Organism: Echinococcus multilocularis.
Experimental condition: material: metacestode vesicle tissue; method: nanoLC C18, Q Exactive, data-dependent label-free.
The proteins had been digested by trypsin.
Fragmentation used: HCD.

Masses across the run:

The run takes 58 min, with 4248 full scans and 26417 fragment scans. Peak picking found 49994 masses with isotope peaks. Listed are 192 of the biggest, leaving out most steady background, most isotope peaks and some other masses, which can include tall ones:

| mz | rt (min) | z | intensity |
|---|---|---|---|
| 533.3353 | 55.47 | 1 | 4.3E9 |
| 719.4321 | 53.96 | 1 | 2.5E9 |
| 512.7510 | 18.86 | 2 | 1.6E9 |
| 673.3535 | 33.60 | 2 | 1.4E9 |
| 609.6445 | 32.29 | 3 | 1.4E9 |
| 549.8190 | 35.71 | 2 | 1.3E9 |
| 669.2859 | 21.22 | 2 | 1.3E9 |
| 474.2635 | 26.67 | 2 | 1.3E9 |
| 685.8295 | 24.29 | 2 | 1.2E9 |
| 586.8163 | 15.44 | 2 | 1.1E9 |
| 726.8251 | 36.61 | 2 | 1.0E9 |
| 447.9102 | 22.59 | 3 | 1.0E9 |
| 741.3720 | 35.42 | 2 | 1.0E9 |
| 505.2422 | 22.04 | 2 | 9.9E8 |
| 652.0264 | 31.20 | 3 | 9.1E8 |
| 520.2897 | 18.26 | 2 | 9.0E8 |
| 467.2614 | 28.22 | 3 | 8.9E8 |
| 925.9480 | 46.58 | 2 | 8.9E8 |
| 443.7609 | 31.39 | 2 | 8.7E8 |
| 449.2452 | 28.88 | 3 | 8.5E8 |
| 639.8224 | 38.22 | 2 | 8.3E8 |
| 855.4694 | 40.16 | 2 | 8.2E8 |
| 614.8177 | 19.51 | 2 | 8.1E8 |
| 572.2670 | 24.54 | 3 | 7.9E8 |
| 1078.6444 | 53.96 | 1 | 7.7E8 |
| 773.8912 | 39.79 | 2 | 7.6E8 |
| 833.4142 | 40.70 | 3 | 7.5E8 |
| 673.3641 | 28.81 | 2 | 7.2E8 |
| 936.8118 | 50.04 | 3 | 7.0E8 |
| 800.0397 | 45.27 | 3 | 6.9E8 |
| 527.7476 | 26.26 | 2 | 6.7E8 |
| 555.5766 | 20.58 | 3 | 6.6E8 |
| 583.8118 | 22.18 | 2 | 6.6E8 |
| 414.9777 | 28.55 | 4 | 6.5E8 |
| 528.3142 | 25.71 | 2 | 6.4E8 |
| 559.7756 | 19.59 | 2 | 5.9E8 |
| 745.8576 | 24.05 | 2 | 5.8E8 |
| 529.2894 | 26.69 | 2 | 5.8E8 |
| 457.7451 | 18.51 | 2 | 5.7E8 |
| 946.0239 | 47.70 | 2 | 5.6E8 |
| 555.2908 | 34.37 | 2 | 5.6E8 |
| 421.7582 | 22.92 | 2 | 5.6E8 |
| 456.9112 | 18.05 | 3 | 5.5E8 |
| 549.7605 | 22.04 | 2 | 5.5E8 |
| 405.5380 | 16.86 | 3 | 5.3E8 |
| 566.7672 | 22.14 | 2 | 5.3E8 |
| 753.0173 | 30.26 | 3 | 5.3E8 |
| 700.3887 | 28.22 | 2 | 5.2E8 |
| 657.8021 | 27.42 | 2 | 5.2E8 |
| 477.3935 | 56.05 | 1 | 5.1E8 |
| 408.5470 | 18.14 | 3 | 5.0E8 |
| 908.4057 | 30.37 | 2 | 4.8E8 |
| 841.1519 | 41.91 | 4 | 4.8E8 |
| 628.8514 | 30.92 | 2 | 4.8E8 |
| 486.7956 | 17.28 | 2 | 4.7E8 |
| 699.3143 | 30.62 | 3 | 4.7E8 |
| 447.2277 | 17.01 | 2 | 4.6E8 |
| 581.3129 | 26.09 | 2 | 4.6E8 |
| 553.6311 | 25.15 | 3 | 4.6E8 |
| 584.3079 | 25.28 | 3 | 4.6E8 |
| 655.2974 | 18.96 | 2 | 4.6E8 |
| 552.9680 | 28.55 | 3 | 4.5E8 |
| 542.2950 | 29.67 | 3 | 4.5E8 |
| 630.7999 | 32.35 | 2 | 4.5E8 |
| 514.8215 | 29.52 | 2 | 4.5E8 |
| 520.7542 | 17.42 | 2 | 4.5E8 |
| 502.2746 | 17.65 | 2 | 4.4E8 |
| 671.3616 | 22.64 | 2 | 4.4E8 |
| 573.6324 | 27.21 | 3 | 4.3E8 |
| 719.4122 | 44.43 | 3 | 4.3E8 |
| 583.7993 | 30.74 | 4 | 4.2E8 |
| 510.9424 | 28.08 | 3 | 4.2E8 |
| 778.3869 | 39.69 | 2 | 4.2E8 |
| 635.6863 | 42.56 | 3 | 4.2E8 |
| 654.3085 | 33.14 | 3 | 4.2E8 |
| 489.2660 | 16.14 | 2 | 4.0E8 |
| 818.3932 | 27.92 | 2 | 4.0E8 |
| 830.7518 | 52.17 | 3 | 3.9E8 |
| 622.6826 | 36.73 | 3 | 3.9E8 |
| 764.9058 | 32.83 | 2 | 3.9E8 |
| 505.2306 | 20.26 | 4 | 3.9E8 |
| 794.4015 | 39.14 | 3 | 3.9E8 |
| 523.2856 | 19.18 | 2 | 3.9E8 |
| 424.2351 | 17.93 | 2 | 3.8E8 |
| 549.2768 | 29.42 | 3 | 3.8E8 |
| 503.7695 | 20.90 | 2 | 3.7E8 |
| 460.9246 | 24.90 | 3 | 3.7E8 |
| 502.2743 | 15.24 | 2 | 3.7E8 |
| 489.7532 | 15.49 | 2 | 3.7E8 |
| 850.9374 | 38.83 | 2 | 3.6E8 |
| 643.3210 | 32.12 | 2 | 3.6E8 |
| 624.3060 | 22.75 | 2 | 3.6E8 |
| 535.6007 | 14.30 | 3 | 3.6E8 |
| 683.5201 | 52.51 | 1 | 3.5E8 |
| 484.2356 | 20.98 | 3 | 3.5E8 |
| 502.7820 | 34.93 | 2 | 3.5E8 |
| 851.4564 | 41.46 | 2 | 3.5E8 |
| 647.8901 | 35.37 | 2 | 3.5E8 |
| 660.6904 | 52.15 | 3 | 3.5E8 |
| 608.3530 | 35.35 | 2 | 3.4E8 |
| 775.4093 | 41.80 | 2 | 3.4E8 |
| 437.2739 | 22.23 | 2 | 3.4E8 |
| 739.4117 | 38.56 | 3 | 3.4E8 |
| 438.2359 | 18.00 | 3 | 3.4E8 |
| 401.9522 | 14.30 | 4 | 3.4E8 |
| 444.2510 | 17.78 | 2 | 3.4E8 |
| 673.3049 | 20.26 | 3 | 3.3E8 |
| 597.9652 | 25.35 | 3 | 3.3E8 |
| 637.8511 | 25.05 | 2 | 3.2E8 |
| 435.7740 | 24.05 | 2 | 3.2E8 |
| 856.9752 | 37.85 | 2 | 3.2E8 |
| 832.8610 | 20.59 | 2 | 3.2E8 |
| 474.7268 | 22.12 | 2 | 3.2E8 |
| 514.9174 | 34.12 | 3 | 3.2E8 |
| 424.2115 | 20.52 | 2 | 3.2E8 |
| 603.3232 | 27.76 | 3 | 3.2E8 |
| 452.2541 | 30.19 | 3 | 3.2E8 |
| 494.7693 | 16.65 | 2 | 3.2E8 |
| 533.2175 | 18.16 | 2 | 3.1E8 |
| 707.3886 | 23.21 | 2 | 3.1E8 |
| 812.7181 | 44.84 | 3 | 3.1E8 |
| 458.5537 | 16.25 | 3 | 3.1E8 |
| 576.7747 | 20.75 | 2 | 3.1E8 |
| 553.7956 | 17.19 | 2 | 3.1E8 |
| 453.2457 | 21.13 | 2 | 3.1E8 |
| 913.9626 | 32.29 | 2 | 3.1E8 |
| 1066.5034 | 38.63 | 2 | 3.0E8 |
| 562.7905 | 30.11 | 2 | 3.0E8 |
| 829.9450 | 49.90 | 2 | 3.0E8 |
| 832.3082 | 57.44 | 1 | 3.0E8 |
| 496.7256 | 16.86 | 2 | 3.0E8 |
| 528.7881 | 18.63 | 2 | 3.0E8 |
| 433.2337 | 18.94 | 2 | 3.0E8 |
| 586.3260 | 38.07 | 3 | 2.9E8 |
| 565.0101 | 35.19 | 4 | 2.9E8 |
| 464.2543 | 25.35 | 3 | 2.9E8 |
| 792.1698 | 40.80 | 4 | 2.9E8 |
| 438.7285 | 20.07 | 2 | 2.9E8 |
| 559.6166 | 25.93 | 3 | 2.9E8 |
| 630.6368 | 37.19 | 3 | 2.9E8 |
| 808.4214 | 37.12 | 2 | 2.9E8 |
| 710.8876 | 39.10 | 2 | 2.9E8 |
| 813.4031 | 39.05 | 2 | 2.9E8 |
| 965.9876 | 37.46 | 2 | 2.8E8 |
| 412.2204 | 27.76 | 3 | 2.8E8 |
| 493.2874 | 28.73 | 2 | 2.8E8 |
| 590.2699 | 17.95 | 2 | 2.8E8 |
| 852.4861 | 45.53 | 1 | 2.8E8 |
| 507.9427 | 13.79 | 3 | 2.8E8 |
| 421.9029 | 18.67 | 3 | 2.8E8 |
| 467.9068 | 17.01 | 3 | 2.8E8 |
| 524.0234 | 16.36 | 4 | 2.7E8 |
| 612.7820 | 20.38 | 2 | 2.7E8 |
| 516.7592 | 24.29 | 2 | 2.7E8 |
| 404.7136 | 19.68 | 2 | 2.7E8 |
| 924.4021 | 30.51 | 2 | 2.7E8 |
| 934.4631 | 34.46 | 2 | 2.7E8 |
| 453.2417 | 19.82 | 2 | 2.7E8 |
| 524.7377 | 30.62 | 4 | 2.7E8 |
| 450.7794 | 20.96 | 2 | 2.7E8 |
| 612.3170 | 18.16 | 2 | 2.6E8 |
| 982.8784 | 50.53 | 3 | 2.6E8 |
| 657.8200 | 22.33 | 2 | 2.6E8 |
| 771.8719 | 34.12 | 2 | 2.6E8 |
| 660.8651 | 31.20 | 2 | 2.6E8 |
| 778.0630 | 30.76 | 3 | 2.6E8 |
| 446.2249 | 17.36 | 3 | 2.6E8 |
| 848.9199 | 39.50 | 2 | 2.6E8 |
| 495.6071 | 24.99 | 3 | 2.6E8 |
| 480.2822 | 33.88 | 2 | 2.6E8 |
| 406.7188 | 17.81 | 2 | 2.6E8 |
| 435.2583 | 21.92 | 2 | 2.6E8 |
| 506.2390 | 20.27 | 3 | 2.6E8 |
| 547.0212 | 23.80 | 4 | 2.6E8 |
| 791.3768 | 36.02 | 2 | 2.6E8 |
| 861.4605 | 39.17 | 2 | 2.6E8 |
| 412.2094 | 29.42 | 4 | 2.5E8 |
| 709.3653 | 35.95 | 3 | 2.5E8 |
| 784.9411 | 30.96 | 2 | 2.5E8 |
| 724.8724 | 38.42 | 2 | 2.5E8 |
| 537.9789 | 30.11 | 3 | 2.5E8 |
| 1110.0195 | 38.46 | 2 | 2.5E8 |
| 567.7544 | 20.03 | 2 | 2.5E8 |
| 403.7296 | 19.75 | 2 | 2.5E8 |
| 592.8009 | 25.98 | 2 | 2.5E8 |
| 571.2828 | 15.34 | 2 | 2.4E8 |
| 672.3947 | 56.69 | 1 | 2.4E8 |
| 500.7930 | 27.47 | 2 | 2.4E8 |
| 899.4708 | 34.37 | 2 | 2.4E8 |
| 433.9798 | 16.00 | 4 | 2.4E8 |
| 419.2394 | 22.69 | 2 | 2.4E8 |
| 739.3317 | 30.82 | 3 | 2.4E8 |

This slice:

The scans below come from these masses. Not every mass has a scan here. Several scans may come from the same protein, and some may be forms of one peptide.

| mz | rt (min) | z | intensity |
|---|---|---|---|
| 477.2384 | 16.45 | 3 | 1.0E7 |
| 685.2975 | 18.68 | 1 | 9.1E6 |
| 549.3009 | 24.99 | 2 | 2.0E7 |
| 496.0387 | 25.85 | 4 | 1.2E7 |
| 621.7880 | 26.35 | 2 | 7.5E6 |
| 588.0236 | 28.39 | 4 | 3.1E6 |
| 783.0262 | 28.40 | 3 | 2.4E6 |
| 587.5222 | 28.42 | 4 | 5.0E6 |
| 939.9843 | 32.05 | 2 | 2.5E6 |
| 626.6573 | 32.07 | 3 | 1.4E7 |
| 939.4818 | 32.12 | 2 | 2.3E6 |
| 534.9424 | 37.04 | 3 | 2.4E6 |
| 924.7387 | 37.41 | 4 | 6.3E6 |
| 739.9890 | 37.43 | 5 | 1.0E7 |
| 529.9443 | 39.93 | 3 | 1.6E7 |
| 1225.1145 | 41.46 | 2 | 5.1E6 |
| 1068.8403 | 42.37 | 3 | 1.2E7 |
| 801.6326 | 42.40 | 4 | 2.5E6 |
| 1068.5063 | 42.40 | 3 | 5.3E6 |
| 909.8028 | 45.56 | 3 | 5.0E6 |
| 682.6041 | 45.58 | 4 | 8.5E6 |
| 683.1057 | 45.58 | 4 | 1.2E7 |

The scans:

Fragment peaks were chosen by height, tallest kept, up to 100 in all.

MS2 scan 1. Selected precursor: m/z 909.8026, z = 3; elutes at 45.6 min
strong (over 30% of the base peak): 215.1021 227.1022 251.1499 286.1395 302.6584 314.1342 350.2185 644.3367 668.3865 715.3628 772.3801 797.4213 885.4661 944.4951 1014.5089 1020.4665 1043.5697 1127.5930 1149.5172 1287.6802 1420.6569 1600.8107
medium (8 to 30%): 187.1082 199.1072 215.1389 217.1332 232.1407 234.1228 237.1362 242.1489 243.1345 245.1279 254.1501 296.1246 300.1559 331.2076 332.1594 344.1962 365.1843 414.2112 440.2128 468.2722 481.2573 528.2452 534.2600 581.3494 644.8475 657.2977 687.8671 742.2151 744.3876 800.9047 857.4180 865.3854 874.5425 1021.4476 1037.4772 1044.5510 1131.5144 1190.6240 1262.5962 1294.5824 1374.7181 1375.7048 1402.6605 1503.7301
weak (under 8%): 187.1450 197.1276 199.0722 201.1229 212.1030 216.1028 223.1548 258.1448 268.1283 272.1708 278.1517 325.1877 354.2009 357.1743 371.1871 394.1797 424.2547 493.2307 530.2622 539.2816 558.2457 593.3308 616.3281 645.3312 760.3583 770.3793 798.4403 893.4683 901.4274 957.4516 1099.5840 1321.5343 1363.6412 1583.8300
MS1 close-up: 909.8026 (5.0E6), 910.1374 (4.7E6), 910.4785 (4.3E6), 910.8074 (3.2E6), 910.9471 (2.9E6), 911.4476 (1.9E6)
Ion assignments: {"y8": 944.4951, "b9": 1014.5089, "b2": 251.1499, "y14": 1600.8107, "b3": 350.2185, "y11": 1287.6802, "b7": 772.3801, "PES internal": 314.1342, "b8": 885.4661, "y9": 1043.5697, "y6": 668.3865, "PE internal": 227.1022, "y11 2+": 644.3367, "b10": 1127.5930, "y7": 797.4213, "b6": 715.3628, "PF internal": 245.1279, "y12": 1374.7181, "y2": 232.1407, "y4": 468.2722, "PES-H2O internal": 296.1246, "PF-CO internal": 217.1332, "y3": 331.2076, "b4": 481.2573, "PE-CO internal": 199.1072, "GIE internal": 300.1559, "y10": 1190.6240, "PFV internal": 344.1962, "HV internal": 237.1362, "y5": 581.3494, "y14 2+": 800.9047, "y12 2+": 687.8671, "IE-CO internal": 215.1389, "y13": 1503.7301, "IE internal": 243.1345, "SPF internal": 332.1594, "AGI internal": 242.1489, "a7": 744.3876, "a2": 223.1548, "SL internal": 201.1229, "VMY internal": 394.1797}
Possible sequences:
1. IHVMYAGIEIPESPFVFESLHVGR [99%]

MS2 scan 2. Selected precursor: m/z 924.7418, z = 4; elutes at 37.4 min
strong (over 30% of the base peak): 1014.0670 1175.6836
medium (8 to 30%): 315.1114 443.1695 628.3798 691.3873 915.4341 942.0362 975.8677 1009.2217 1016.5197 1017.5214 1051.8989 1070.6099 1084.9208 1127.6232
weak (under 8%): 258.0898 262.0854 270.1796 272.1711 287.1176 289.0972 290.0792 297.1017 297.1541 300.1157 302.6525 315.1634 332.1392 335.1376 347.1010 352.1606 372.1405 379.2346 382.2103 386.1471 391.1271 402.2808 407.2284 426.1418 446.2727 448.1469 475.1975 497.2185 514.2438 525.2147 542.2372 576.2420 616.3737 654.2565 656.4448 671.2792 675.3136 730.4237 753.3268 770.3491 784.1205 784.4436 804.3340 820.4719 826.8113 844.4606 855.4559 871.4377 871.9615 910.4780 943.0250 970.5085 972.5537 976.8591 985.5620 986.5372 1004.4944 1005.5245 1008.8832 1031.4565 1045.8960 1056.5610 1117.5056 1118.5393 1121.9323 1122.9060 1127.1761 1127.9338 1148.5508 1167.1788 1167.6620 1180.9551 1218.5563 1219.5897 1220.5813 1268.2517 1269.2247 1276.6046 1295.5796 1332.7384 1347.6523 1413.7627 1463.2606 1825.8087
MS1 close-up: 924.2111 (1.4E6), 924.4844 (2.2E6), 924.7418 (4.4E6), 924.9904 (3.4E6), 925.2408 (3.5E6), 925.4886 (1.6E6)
Ion assignments: {"y21 2+": 1175.6836, "y18 2+": 1014.0670, "y19 2+": 1070.6099, "y28 3+": 1051.8989, "b3": 315.1114, "y16 2+": 942.0362, "y29 3+": 1084.9208, "y27 3+ isotope": 1009.2217, "b4": 443.1695, "y30 3+": 1127.6232, "y5": 628.3798, "y26 3+": 975.8677, "b5-NH3": 525.2147, "PC(cam)Q internal": 386.1471, "y17 2+": 985.5620, "y31 3+": 1180.9551, "y23 2+": 1268.2517, "b5": 542.2372, "b7": 770.3491, "TC(cam) internal": 262.0854, "y21-NH3 2+": 1167.1788, "y9": 1056.5610, "y27 3+": 1008.8832, "TC(cam)E internal": 391.1271, "C(cam)EGK internal": 475.1975, "C(cam)E internal": 290.0792, "C(cam)Q internal": 289.0972, "b6": 671.2792, "y3": 402.2808, "a5": 514.2438, "TC(cam)EG internal": 448.1469, "b6-NH3": 654.2565, "a3": 287.1176, "EGK internal": 315.1634, "y24 2+": 1332.7384, "EGK-H2O internal": 297.1541, "C(cam)EG internal": 347.1010, "PC(cam) internal": 258.0898, "y22 3+": 826.8113, "b7-NH3": 753.3268, "b4-NH3": 426.1418, "b3-H2O": 297.1017, "y21 3+": 784.1205}
Possible sequences:
1. GPC(cam)QVEVTC(cam)EGKPIIGSPFTILVRPTTEPEKVR via the M+1 peak [99%]

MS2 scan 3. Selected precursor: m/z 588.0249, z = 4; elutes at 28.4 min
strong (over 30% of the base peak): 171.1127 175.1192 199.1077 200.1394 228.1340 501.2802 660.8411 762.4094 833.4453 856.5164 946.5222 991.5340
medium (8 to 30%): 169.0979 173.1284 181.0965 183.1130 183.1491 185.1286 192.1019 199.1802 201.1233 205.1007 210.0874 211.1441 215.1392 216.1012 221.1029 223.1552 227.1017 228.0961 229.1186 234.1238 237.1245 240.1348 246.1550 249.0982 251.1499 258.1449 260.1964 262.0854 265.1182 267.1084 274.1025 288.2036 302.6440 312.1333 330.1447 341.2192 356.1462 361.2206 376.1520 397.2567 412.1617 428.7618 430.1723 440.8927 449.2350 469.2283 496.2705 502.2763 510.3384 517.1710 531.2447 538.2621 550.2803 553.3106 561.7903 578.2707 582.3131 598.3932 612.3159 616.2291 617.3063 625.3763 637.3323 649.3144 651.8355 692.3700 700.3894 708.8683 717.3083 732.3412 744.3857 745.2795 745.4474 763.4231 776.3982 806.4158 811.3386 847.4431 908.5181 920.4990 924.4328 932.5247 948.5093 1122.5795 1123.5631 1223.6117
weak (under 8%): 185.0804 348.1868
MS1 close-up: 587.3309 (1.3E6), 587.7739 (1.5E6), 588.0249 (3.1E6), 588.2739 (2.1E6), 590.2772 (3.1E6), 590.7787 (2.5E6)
Ion assignments: {"y12 2+": 660.8411, "y9": 991.5340, "y8": 920.4990, "y2": 260.1964, "y4": 510.3384, "y3": 397.2567, "y10 2+": 561.7903, "b7-H2O": 745.2795, "y11 2+": 612.3159, "y12 3+": 440.8927, "y10": 1122.5795, "y9 2+": 496.2705, "b6-H2O": 616.2291, "y5": 625.3763, "b5-H2O": 517.1710, "b3": 274.1025, "y12-H2O 2+": 651.8355, "y11": 1223.6117}
Possible sequences:
1. DGTC(cam)TVEYTPTMAGTHDIHLK via the M+2 peak [99%]

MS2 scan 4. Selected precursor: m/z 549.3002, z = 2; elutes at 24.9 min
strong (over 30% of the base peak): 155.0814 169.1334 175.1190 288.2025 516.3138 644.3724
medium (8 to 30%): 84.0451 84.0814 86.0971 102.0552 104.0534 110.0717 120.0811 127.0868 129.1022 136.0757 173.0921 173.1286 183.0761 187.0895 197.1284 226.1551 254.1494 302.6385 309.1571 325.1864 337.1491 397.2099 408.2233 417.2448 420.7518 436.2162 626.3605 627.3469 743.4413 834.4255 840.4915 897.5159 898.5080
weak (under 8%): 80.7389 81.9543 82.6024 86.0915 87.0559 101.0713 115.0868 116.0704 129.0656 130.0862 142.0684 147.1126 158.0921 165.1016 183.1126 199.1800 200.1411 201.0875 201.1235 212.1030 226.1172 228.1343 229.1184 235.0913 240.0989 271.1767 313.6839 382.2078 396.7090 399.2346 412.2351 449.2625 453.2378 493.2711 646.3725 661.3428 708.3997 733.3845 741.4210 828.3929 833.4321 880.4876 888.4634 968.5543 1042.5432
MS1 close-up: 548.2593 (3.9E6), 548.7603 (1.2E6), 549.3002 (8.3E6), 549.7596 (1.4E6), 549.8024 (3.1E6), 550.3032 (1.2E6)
Ion assignments: {"y5": 644.3724, "GP internal": 155.0814, "y4": 516.3138, "y2": 288.2025, "PV-CO internal": 169.1334, "y1": 175.1190, "a2": 173.0921, "b2-H2O": 183.0761, "y6": 743.4413, "immonium L/I": 86.0971, "y3": 417.2448, "y8": 897.5159, "y5-NH3": 627.3469, "y7 2+": 420.7518, "GP-CO internal": 127.0868, "y7": 840.4915, "y5-H2O": 626.3605, "PV internal": 197.1284, "a1": 102.0552, "b4-H2O": 337.1491, "immonium E-H2O": 84.0451, "PVQ internal": 325.1864, "GPV internal": 254.1494, "b5-H2O": 436.2162, "b2": 201.0875, "immonium Q": 101.0713, "VE-CO internal": 201.1235, "y8 2+": 449.2625, "y7-NH3 2+": 412.2351, "GPVQ internal": 382.2078, "y2-NH3": 271.1767, "y1-NH3": 158.0921, "AGP internal": 226.1172, "y5-H2O 2+": 313.6839, "y8-NH3": 880.4876, "VQ-CO internal": 200.1411, "VQ internal": 228.1343, "AG internal": 129.0656, "b3-H2O": 240.0989, "VE internal": 229.1184, "y3-H2O": 399.2346, "y9": 968.5543}
Possible sequences:
1. EAGPVQVELR [99%]

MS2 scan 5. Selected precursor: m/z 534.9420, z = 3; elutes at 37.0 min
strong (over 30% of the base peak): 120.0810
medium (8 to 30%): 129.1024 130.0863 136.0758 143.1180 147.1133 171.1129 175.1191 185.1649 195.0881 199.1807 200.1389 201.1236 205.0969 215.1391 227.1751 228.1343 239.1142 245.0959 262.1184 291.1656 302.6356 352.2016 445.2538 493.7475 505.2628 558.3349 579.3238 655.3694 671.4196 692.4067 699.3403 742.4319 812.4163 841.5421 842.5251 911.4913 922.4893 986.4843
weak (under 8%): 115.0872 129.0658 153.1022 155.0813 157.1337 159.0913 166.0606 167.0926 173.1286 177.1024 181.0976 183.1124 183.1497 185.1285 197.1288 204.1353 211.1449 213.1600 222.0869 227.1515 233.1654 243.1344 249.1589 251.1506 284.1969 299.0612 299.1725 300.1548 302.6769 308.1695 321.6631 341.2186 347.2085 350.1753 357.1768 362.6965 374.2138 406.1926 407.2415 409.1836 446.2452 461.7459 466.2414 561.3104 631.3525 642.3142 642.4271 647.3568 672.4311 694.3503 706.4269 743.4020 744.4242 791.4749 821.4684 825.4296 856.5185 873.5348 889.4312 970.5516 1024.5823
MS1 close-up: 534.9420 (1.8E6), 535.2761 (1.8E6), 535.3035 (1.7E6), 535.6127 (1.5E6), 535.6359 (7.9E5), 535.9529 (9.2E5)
Ion assignments: {"immonium F": 120.0810, "y8-CH4SO": 922.4893, "y1": 175.1191, "GGI internal": 228.1343, "y8 2+": 493.7475, "b2": 205.0969, "y8": 986.4843, "b3": 262.1184, "y5": 655.3694, "GGIE internal": 357.1768, "a2": 177.1024, "GIE internal": 300.1548, "y8-CH4SO 2+": 461.7459, "y6-H2O 2+": 362.6965, "y7": 889.4312}
Possible sequences:
1. FGGIEIPM(ox)SPFHVR [90%]
Probably mixed in: ILVALLAAQR (2+), giving b2 227.1751, y3 374.2138, y4 445.2538, y5 558.3349, y6 671.4196

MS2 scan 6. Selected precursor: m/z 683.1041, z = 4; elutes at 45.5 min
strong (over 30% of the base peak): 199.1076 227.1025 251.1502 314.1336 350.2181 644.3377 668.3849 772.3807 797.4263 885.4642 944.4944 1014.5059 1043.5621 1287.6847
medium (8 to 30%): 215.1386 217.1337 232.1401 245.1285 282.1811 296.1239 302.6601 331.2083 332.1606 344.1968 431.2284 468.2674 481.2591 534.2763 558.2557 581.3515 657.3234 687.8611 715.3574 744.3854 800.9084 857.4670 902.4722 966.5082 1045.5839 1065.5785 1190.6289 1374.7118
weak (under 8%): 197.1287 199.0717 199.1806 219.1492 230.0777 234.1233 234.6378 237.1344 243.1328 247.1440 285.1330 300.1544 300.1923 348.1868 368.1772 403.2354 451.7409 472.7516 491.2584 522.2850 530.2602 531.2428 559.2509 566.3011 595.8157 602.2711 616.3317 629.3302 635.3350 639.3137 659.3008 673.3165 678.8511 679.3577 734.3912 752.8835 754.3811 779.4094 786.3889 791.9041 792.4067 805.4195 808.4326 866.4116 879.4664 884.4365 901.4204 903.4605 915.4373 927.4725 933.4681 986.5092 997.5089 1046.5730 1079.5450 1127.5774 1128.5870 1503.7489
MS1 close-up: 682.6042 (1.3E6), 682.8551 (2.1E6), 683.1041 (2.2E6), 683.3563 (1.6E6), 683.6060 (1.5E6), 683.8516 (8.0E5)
Ion assignments: {"y8": 944.4944, "b7": 772.3807, "b9": 1014.5059, "PE internal": 227.1025, "PES internal": 314.1336, "y11": 1287.6847, "y6": 668.3849, "y7": 797.4263, "b8": 885.4642, "PE-CO internal": 199.1076, "b3": 350.2181, "y9": 1043.5621, "b2": 251.1502, "y4": 468.2674, "y14 2+": 800.9084, "PF internal": 245.1285, "y12 2+": 687.8611, "b6": 715.3574, "y2": 232.1401, "SPF internal": 332.1606, "y10": 1190.6289, "y3": 331.2083, "PF-CO internal": 217.1337, "y12": 1374.7118, "PFV internal": 344.1968, "b4": 481.2591, "y5": 581.3515, "a7": 744.3854, "y14 3+": 534.2763, "PESPFV internal": 657.3234, "IE-CO internal": 215.1386, "PES-H2O internal": 296.1239, "a8": 857.4670, "SPFV internal": 431.2284, "PESPF internal": 558.2557, "HV internal": 237.1344, "y12-H2O 2+ isotope": 679.3577, "IE internal": 243.1328, "y12-H2O 2+": 678.8511, "y10 2+": 595.8157, "y8 2+": 472.7516, "FV-CO internal": 219.1492, "y11-H2O 2+": 635.3350, "y14-H2O 2+ isotope": 792.4067, "y4 2+": 234.6378, "a9": 986.5092, "y9 2+": 522.2850, "y14-H2O 2+": 791.9041, "y13": 1503.7489, "HVM internal": 368.1772, "y8-NH3": 927.4725, "GIE internal": 300.1544, "FV internal": 247.1440, "y7-H2O": 779.4094}
Possible sequences:
1. IHVMYAGIEIPESPFVFESLHVGR via the M+2 peak [99%]

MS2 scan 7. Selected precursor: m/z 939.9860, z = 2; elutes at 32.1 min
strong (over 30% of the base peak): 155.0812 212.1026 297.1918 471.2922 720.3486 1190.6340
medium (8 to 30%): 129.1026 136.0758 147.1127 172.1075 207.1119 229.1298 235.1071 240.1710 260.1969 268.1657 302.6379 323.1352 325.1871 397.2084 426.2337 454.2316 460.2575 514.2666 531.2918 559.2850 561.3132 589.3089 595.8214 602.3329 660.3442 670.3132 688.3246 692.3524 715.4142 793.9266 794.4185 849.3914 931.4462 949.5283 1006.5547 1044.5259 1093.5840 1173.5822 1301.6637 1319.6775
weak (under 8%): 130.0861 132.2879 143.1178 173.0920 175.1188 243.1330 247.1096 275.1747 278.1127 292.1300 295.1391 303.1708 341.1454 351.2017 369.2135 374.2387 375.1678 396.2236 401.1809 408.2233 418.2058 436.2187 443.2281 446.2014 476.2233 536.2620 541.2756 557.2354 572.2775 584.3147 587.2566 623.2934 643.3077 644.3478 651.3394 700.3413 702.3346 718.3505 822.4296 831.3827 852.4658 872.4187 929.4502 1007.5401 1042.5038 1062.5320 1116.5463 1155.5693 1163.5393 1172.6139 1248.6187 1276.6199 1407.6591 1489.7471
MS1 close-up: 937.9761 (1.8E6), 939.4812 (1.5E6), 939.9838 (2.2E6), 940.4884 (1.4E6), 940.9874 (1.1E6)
Ion assignments: {"y11": 1190.6340, "y4": 471.2922, "PN internal": 212.1026, "GP internal": 155.0812, "y5": 602.3329, "PGLE internal": 397.2084, "PSGPHL internal": 589.3089, "PNL internal": 325.1871, "PGL internal": 268.1657, "immonium Y": 136.0758, "y1-H2O": 129.1026, "y12": 1319.6775, "a2": 207.1119, "a6": 531.2918, "y12-H2O": 1301.6637, "y11 2+": 595.8214, "y15 2+": 793.9266, "y2": 260.1969, "y1": 147.1127, "y9": 1006.5547, "b6": 559.2850, "y12 2+": 660.3442, "y8": 949.5283, "b7-H2O": 670.3132, "b2": 235.1071, "y6": 715.4142, "y10": 1093.5840, "b7": 688.3246, "a5": 418.2058, "y16 2+": 822.4296, "y3": 374.2387, "b3": 292.1300, "b14": 1407.6591, "y11-H2O": 1172.6139, "PSGPH internal": 476.2233, "y1-NH3": 130.0861, "b13": 1276.6199, "b6-H2O": 541.2756, "y12-H2O 2+": 651.3394, "y7": 852.4658, "b10": 929.4502, "b5": 446.2014, "b12": 1163.5393, "YGPG internal": 375.1678, "b9": 872.4187, "LE internal": 243.1330}
Possible sequences:
1. AYGPGLEPSGPHLMPNLK via the M+1 peak [99%]

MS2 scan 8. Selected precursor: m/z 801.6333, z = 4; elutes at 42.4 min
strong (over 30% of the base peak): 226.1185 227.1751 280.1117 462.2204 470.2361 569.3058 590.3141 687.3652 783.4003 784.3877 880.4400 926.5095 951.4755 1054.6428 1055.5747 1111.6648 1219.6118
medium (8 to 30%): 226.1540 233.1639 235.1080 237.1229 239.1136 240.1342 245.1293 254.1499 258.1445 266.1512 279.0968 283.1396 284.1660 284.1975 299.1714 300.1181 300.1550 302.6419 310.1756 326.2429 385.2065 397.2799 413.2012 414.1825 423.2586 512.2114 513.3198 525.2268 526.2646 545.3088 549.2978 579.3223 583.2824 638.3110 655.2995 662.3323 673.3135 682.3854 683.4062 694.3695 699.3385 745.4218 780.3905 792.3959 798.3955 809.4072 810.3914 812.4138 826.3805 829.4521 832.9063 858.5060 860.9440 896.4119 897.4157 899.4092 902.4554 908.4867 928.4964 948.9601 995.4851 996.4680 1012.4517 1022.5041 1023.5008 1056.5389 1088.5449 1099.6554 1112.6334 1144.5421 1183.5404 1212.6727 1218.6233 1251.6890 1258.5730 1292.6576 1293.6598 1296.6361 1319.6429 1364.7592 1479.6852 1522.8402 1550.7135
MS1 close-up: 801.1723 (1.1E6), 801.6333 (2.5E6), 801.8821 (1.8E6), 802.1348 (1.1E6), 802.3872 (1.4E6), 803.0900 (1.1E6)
Ion assignments: {"y8": 926.5095, "y4": 470.2361, "y15-NH3 2+": 880.4400, "y5": 569.3058, "y10": 1218.6233, "y2": 284.1660, "b8": 826.3805, "y13": 1550.7135, "y12": 1479.6852, "y11": 1319.6429, "y6": 682.3854, "y7": 829.4521, "b4": 414.1825, "y8-H2O": 908.4867}
Possible sequences:
1. GMPQPSDITSGPDSGLLAC(cam)TYEPFIVGEHK [90%]
Probably mixed in: ILVALLQAQREEGTPVSVNC(cam)AAADAEALYK (4+), giving b2 227.1751, y2 310.1756, b3 326.2429, b4 397.2799, y3 423.2586, y7 809.4072, y9 951.4755

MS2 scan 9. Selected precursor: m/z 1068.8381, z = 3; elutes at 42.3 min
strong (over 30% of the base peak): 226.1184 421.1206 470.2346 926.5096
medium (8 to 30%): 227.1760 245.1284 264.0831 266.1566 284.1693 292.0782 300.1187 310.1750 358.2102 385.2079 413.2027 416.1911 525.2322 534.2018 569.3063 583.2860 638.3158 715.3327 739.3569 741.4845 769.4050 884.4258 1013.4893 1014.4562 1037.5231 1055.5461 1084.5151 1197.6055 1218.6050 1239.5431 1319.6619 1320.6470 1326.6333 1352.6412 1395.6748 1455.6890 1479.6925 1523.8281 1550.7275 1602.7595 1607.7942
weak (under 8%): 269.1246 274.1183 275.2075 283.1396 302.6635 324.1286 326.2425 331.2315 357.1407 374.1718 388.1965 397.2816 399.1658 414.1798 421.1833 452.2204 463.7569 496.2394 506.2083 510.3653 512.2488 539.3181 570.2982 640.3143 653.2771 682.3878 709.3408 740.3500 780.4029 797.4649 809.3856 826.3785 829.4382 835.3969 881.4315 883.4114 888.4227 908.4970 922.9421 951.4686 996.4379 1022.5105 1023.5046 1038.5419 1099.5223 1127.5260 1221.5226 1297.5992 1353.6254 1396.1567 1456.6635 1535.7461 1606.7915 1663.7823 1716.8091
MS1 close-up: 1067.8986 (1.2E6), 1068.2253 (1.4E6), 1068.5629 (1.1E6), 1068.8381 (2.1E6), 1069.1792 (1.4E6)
Ion assignments: {"y8": 926.5096, "y4": 470.2346, "y5": 569.3063, "y12": 1479.6925, "PSD internal": 300.1187, "y13": 1550.7275, "y11": 1319.6619, "y10": 1218.6050, "y2": 284.1693, "y9": 1055.5461, "PQPSDI internal": 638.3158, "PQPSD internal": 525.2322, "PFI internal": 358.2102, "y26 2+": 1395.6748, "b10": 1014.4562, "PSDI internal": 413.2027, "y8-H2O": 908.4970, "b4": 414.1798, "y6": 682.3878, "b10-H2O": 996.4379, "y12 2+": 740.3500, "EPF internal": 374.1718, "y8 2+": 463.7569, "b8": 826.3785, "SGPD internal": 357.1407, "GEH internal": 324.1286, "y4-H2O": 452.2204}
Possible sequences:
1. GMPQPSDITSGPDSGLLAC(cam)TYEPFIVGEHK via the M+1 peak [90%]

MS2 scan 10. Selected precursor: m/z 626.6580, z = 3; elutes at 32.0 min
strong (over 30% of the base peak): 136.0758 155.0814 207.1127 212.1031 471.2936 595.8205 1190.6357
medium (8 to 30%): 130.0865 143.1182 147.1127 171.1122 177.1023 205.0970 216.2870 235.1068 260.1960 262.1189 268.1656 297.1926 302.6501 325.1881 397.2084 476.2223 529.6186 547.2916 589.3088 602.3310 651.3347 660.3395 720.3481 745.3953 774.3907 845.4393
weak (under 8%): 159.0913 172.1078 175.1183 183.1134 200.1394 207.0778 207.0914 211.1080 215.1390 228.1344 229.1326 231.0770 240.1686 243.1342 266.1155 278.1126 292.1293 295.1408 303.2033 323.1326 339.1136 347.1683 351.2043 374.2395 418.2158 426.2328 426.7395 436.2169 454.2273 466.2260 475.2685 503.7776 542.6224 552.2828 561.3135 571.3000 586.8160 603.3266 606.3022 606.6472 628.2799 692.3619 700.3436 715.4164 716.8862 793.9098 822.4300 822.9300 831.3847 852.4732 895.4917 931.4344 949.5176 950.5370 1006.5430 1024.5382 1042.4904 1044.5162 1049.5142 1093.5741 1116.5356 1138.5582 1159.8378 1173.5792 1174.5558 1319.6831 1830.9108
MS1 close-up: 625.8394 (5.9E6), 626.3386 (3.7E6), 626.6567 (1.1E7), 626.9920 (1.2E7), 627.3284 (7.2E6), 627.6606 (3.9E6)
Ion assignments: {"immonium Y": 136.0758, "a2": 207.1127, "y11 2+": 595.8205, "PN internal": 212.1031, "y11": 1190.6357, "GP internal": 155.0814, "y4": 471.2936, "y1": 147.1127, "y12-H2O 2+": 651.3347, "b2": 235.1068, "y14 2+": 745.3953, "y5": 602.3310, "y1-NH3": 130.0865, "y15 3+": 529.6186, "GL-CO internal": 143.1182, "PGL internal": 268.1656, "GL internal": 171.1122, "PGLE internal": 397.2084, "PNL internal": 325.1881, "y12 2+": 660.3395, "y2": 260.1960, "PSGPHL internal": 589.3088, "y10 2+": 547.2916, "PSGPH internal": 476.2223, "b3": 292.1293, "y8": 949.5176, "y6": 715.4164, "y11-H2O 2+": 586.8160, "NL internal": 228.1344, "y7": 852.4732, "y7 2+": 426.7395, "LE internal": 243.1342, "y9": 1006.5430, "y9 2+": 503.7776, "y15 2+": 793.9098, "y10": 1093.5741, "y16 2+ isotope": 822.9300, "LE-CO internal": 215.1390, "y13 2+": 716.8862, "y8 2+": 475.2685, "y3": 374.2395, "y12": 1319.6831, "y16 2+": 822.4300, "NL-CO internal": 200.1394}
Possible sequences:
1. AYGPGLEPSGPHLMPNLK [99%]

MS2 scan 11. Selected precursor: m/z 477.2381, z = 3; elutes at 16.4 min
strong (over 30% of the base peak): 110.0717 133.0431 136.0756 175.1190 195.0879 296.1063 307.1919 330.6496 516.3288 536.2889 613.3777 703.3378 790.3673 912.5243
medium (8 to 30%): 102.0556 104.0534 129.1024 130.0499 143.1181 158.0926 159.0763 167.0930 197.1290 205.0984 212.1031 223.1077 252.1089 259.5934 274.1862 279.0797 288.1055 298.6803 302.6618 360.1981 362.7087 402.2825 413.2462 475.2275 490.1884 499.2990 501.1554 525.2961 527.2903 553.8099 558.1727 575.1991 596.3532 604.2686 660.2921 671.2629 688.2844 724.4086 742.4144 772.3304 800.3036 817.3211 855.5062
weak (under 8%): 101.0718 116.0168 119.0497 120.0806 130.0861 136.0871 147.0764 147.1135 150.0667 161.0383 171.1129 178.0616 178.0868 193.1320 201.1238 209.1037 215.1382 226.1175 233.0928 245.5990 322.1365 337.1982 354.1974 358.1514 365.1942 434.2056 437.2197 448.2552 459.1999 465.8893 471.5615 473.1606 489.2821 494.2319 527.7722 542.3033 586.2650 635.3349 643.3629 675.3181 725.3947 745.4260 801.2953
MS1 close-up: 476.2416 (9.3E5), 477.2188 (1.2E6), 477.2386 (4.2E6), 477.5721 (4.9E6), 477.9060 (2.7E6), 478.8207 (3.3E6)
Ion assignments: {"y5": 613.3777, "immonium Y": 136.0756, "a2": 296.1063, "y1": 175.1190, "immonium H": 110.0717, "GH internal": 195.0879, "y4": 516.3288, "y5 2+": 307.1919, "a1": 133.0431, "y8": 912.5243, "y3": 402.2825, "immonium E": 102.0556, "y2": 274.1862, "b5": 575.1991, "y6": 742.4144, "b6": 688.2844, "GHG internal": 252.1089, "y5-NH3": 596.3532, "y6-H2O 2+": 362.7087, "b5 2+": 288.1055, "GL-CO internal": 143.1181, "y10 2+": 553.8099, "GH-CO internal": 167.0930, "y9 2+": 525.2961, "y4-NH3": 499.2990, "y5-NH3 2+": 298.6803, "PN internal": 212.1031, "b7": 817.3211, "a6": 660.2921, "y1-NH3": 158.0926, "b4 2+": 259.5934, "y7": 855.5062, "y6-H2O": 724.4086, "y6-NH3": 725.3947, "y11 2+": 635.3349, "GL internal": 171.1129, "precursor-NH3 3+": 471.5615, "YGH internal": 358.1514, "GHGL internal": 365.1942, "y3-NH3 2+": 193.1320, "y8-NH3 2+": 448.2552}
Possible sequences:
1. C(cam)YGHGLEPNKVR [99%]
Probably mixed in: YSVEDNAR (2+), giving y3 360.1981, y4 475.2275, y5 604.2686, y6 703.3378, y7 790.3673

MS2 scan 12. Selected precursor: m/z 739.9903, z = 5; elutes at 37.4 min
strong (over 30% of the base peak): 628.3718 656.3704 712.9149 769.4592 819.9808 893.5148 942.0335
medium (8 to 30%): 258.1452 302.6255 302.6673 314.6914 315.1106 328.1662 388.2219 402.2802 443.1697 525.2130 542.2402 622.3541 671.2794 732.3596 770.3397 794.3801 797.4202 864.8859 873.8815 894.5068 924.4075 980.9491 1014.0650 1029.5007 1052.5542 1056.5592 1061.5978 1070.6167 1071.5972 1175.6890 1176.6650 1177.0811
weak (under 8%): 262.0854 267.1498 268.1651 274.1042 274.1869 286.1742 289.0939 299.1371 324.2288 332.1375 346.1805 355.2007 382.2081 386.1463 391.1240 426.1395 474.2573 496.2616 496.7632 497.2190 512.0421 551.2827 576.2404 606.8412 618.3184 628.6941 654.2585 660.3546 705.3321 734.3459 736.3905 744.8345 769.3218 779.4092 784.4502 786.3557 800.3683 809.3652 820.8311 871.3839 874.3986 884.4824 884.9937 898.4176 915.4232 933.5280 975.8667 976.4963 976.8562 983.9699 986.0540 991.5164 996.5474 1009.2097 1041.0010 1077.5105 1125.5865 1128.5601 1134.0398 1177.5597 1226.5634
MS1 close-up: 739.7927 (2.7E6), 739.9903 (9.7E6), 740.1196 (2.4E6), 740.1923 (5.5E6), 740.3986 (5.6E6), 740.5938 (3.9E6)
Ion assignments: {"y14 2+": 819.9808, "y12 2+": 712.9149, "y13 2+": 769.4592, "y5": 628.3718, "y15 2+": 893.5148, "y16 2+": 942.0335, "y11 2+": 656.3704, "y18 2+": 1014.0650, "y21 2+": 1175.6890, "EK internal": 258.1452, "y5 2+": 314.6914, "b3": 315.1106, "y19 2+": 1070.6167, "y9": 1056.5592, "y3": 402.2802, "b5": 542.2402, "b7": 770.3397, "b4": 443.1697, "b6": 671.2794, "b5-NH3": 525.2130, "y19-H2O 2+": 1061.5978, "y16-NH3 2+": 933.5280, "y15-NH3 2+": 884.9937, "TC(cam) internal": 262.0854, "b17-NH3 2+": 898.4176, "C(cam)Q internal": 289.0939, "PC(cam)Q internal": 386.1463, "b8": 871.3839, "y26 3+": 975.8667, "y10 2+": 606.8412, "TC(cam)E internal": 391.1240, "y2": 274.1869, "b6-NH3": 654.2585, "precursor-NH3 5+": 736.3905, "PII internal": 324.2288, "b4-NH3": 426.1395}
Possible sequences:
1. GPC(cam)QVEVTC(cam)EGKPIIGSPFTILVRPTTEPEKVR via the M+1 peak [99%]

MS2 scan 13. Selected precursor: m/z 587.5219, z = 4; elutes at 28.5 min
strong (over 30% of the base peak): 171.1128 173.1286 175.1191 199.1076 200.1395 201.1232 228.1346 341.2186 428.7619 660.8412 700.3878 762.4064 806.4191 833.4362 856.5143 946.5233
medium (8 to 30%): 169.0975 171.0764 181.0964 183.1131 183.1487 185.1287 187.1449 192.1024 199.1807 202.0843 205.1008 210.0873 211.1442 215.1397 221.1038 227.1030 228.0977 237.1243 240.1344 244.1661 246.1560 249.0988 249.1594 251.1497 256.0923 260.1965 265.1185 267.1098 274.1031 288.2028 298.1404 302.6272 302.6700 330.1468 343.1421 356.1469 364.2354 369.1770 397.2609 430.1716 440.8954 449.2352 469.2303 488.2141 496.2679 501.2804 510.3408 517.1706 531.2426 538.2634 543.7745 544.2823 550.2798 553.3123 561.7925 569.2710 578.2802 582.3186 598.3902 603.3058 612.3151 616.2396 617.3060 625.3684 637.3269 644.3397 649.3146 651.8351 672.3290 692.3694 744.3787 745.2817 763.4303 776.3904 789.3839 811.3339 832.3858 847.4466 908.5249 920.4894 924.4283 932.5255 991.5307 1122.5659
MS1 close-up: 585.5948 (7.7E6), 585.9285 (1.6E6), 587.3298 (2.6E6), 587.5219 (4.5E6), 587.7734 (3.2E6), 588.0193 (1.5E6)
Ion assignments: {"y12 2+": 660.8412, "y9": 991.5307, "y8": 920.4894, "y11 2+": 612.3151, "y2": 260.1965, "y12 3+": 440.8954, "b7-H2O": 745.2817, "y10": 1122.5659, "y4": 510.3408, "y10 2+": 561.7925, "y3": 397.2609, "y9 2+": 496.2679, "b5-H2O": 517.1706, "b3-H2O": 256.0923, "b6-H2O": 616.2396, "y5": 625.3684, "b3": 274.1031, "y12-H2O 2+": 651.8351, "y11-H2O 2+": 603.3058}
Possible sequences:
1. DGTC(cam)TVEYTPTMAGTHDIHLK [99%]

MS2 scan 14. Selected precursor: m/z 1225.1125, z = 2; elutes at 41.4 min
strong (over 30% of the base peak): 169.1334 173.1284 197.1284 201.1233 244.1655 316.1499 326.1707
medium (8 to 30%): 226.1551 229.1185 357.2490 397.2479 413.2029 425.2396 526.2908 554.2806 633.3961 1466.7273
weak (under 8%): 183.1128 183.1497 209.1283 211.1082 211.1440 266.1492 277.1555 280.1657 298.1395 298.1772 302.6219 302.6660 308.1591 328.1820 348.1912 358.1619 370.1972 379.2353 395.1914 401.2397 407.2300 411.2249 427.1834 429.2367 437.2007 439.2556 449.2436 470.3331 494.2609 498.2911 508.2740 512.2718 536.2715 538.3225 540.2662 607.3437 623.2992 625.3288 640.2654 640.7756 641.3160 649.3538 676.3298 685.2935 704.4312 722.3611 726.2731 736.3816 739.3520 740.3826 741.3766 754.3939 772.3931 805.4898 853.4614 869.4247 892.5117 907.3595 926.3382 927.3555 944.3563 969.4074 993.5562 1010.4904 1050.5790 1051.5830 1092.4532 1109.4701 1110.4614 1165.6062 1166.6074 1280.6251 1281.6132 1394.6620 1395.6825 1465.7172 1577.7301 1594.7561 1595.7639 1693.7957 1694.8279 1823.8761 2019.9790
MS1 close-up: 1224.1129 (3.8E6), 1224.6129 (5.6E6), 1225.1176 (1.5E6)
Ion assignments: {"b3": 316.1499, "DLP internal": 326.1707, "y2": 244.1655, "b2": 201.1233, "a2": 173.1284, "PV-CO internal": 169.1334, "PV internal": 197.1284, "DLPV internal": 425.2396, "y3": 357.2490, "PVEVE internal": 554.2806, "y2-H2O": 226.1551, "ID internal": 229.1185, "y5": 633.3961, "y14": 1466.7273, "b5": 526.2908, "y4": 470.3331, "a4": 401.2397, "b4": 429.2367, "y15": 1595.7639, "y10 isotope": 1051.5830, "y10": 1050.5790, "y13": 1395.6825, "LP internal": 211.1440, "b2-H2O": 183.1128, "IDLP internal": 439.2556, "b3-H2O": 298.1395, "b5-H2O": 508.2740, "y16": 1694.8279, "y11 isotope": 1166.6074, "LP-CO internal": 183.1497, "y11": 1165.6062, "b4-H2O": 411.2249, "y19": 2019.9790, "y12": 1280.6251, "b6-H2O": 607.3437, "YL internal": 277.1555, "y8": 892.5117, "y6": 704.4312, "b8": 853.4614, "b7-H2O": 736.3816, "y17": 1823.8761, "EVE internal": 358.1619, "a5": 498.2911, "AYL internal": 348.1912, "b7": 754.3939, "y7": 805.4898, "y15-H2O": 1577.7301, "y19 2+": 1010.4904, "y9": 993.5562}
Possible sequences:
1. SIDLPVEVEAN(deam)DDGTSTAYLLPK via the M+1 peak [45%]
2. SIDLPVEVEANDDGTSTAYLLPK via the M+2 peak [45%]
The 1 Da shift has two readings: isotope or deamidation.

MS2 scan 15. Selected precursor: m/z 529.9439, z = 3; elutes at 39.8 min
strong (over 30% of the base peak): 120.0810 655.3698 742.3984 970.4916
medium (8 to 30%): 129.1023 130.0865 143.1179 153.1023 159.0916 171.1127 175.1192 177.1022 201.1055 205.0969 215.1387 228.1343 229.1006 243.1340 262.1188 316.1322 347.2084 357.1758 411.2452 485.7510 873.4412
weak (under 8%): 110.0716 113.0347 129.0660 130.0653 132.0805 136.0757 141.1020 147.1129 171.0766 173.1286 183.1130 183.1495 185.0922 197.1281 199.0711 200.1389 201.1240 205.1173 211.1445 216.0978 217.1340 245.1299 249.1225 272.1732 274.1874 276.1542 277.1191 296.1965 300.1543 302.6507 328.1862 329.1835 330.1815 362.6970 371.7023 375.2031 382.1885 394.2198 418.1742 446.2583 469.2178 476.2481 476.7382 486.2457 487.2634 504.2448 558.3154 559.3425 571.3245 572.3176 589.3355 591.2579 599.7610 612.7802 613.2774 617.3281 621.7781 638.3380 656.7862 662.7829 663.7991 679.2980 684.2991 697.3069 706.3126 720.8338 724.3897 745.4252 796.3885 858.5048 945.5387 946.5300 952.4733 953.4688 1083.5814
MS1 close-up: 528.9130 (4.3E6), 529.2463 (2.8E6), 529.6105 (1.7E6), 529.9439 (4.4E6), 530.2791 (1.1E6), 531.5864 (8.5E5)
Ion assignments: {"immonium F": 120.0810, "y8": 970.4916, "y6": 742.3984, "y5": 655.3698, "GI-CO internal": 143.1179, "b3": 262.1188, "b2": 205.0969, "y7": 873.4412, "GI internal": 171.1127, "PM-CO internal": 201.1055, "PM internal": 229.1006, "IE-CO internal": 215.1387, "a4": 347.2084, "GGI internal": 228.1343, "GGIE internal": 357.1758, "IE internal": 243.1340, "y8 2+": 485.7510, "a2": 177.1022, "y1": 175.1192, "PMS internal": 316.1322, "y3": 411.2452, "GIE internal": 300.1543, "y4": 558.3154, "immonium H": 110.0716, "y5 2+": 328.1862, "y8-NH3": 953.4688, "y3-NH3": 394.2198, "y6 2+": 371.7023, "b5": 504.2448, "a6": 589.3355, "y2": 274.1874, "y6-H2O 2+": 362.6970, "y5-NH3": 638.3380, "b6": 617.3281, "PF-CO internal": 217.1340, "y9": 1083.5814, "a5": 476.2481, "IP-CO internal": 183.1495, "y8-H2O": 952.4733, "PF internal": 245.1299, "y6-H2O": 724.3897, "PFH internal": 382.1885, "SP internal": 185.0922, "IP internal": 211.1445, "SPFH internal": 469.2178, "b4": 375.2031}
Possible sequences:
1. FGGIEIPMSPFHVR via the M+1 peak [99%]

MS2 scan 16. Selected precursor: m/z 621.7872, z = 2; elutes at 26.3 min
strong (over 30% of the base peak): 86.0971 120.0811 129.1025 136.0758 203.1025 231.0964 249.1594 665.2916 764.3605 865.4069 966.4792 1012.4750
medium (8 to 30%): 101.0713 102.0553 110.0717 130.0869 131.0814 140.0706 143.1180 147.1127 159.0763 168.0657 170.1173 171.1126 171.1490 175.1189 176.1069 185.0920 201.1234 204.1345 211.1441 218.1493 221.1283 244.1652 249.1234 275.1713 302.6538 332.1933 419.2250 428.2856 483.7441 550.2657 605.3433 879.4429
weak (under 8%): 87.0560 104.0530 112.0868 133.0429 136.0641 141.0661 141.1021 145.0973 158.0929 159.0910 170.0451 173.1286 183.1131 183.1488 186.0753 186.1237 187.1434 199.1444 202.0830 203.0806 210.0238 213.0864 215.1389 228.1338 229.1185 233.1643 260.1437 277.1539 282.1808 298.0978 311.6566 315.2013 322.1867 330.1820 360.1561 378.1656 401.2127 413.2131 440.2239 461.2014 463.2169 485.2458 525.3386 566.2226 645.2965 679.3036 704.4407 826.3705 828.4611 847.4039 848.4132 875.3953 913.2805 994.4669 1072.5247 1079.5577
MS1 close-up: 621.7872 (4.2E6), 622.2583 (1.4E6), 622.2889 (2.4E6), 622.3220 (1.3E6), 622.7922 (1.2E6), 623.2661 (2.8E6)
Ion assignments: {"a2": 203.1025, "b2": 231.0964, "y1-H2O": 129.1025, "immonium F": 120.0811, "y7": 665.2916, "y8": 764.3605, "y9": 865.4069, "y10": 1012.4750, "y6": 550.2657, "y5": 419.2250, "y1": 147.1127, "y2": 204.1345, "y4": 332.1933, "y1-NH3": 130.0869, "immonium E": 102.0553, "y3": 275.1713, "b3": 378.1656, "immonium M": 104.0530, "b3-H2O": 360.1561, "y10-H2O": 994.4669, "b2-H2O": 213.0864, "b4-H2O": 461.2014, "y2-H2O": 186.1237, "FTVD internal": 463.2169, "y9-H2O": 847.4039, "y5-H2O": 401.2127}
Possible sequences:
1. TEFTVDMSGAGK [99%]

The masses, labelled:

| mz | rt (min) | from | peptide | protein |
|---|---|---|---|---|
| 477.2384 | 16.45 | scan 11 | C(cam)YGHGLEPNKVR | Filamin (A0A068YFL8) |
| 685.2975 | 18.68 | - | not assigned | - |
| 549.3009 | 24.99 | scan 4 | EAGPVQVELR | Filamin (A0A068YFL8) |
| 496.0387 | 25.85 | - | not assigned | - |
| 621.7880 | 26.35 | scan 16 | TEFTVDMSGAGK | Filamin (A0A068YFL8) |
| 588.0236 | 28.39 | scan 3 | DGTC(cam)TVEYTPTMAGTHDIHLK via the M+2 peak | Filamin (A0A068YFL8) |
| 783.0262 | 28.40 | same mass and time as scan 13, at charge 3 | DGTC(cam)TVEYTPTMAGTHDIHLK | Filamin (A0A068YFL8) |
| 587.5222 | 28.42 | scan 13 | DGTC(cam)TVEYTPTMAGTHDIHLK | Filamin (A0A068YFL8) |
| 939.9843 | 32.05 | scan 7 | AYGPGLEPSGPHLMPNLK via the M+1 peak | Filamin (A0A068YFL8) |
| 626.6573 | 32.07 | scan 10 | AYGPGLEPSGPHLMPNLK | Filamin (A0A068YFL8) |
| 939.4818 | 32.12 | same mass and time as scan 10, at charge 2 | AYGPGLEPSGPHLMPNLK | Filamin (A0A068YFL8) |
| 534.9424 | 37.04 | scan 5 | FGGIEIPM(ox)SPFHVR | Filamin (A0A068YFL8) |
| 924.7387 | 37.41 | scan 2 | GPC(cam)QVEVTC(cam)EGKPIIGSPFTILVRPTTEPEKVR via the M+1 peak | Filamin (A0A068YFL8) |
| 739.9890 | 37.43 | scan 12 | GPC(cam)QVEVTC(cam)EGKPIIGSPFTILVRPTTEPEKVR via the M+1 peak | Filamin (A0A068YFL8) |
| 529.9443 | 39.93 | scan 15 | FGGIEIPMSPFHVR via the M+1 peak | Filamin (A0A068YFL8) |
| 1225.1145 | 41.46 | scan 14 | SIDLPVEVEAN(deam)DDGTSTAYLLPK via the M+1 peak (uncertain) | Filamin (A0A068YFL8) |
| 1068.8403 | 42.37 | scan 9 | GMPQPSDITSGPDSGLLAC(cam)TYEPFIVGEHK via the M+1 peak | Filamin (A0A068YFL8) |
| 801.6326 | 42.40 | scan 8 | GMPQPSDITSGPDSGLLAC(cam)TYEPFIVGEHK | Filamin (A0A068YFL8) |
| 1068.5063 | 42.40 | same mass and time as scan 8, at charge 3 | GMPQPSDITSGPDSGLLAC(cam)TYEPFIVGEHK | Filamin (A0A068YFL8) |
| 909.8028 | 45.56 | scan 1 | IHVMYAGIEIPESPFVFESLHVGR | Filamin (A0A068YFL8) |
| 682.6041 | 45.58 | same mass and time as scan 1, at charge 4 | IHVMYAGIEIPESPFVFESLHVGR | Filamin (A0A068YFL8) |
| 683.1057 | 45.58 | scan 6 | IHVMYAGIEIPESPFVFESLHVGR via the M+2 peak | Filamin (A0A068YFL8) |

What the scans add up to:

- Scans 1, 2, 3, 4, 5, 6, 7, 8, 9, 10, 11, 12, 13, 14, 15 and 16: 10 peptides of Filamin (EmuJ_000859700, A0A068YFL8). These scans cover residues 969-998, 1020-1054, 1066-1077, 1133-1165, 1230-1283 and 1329-1361 of its 2346 residues.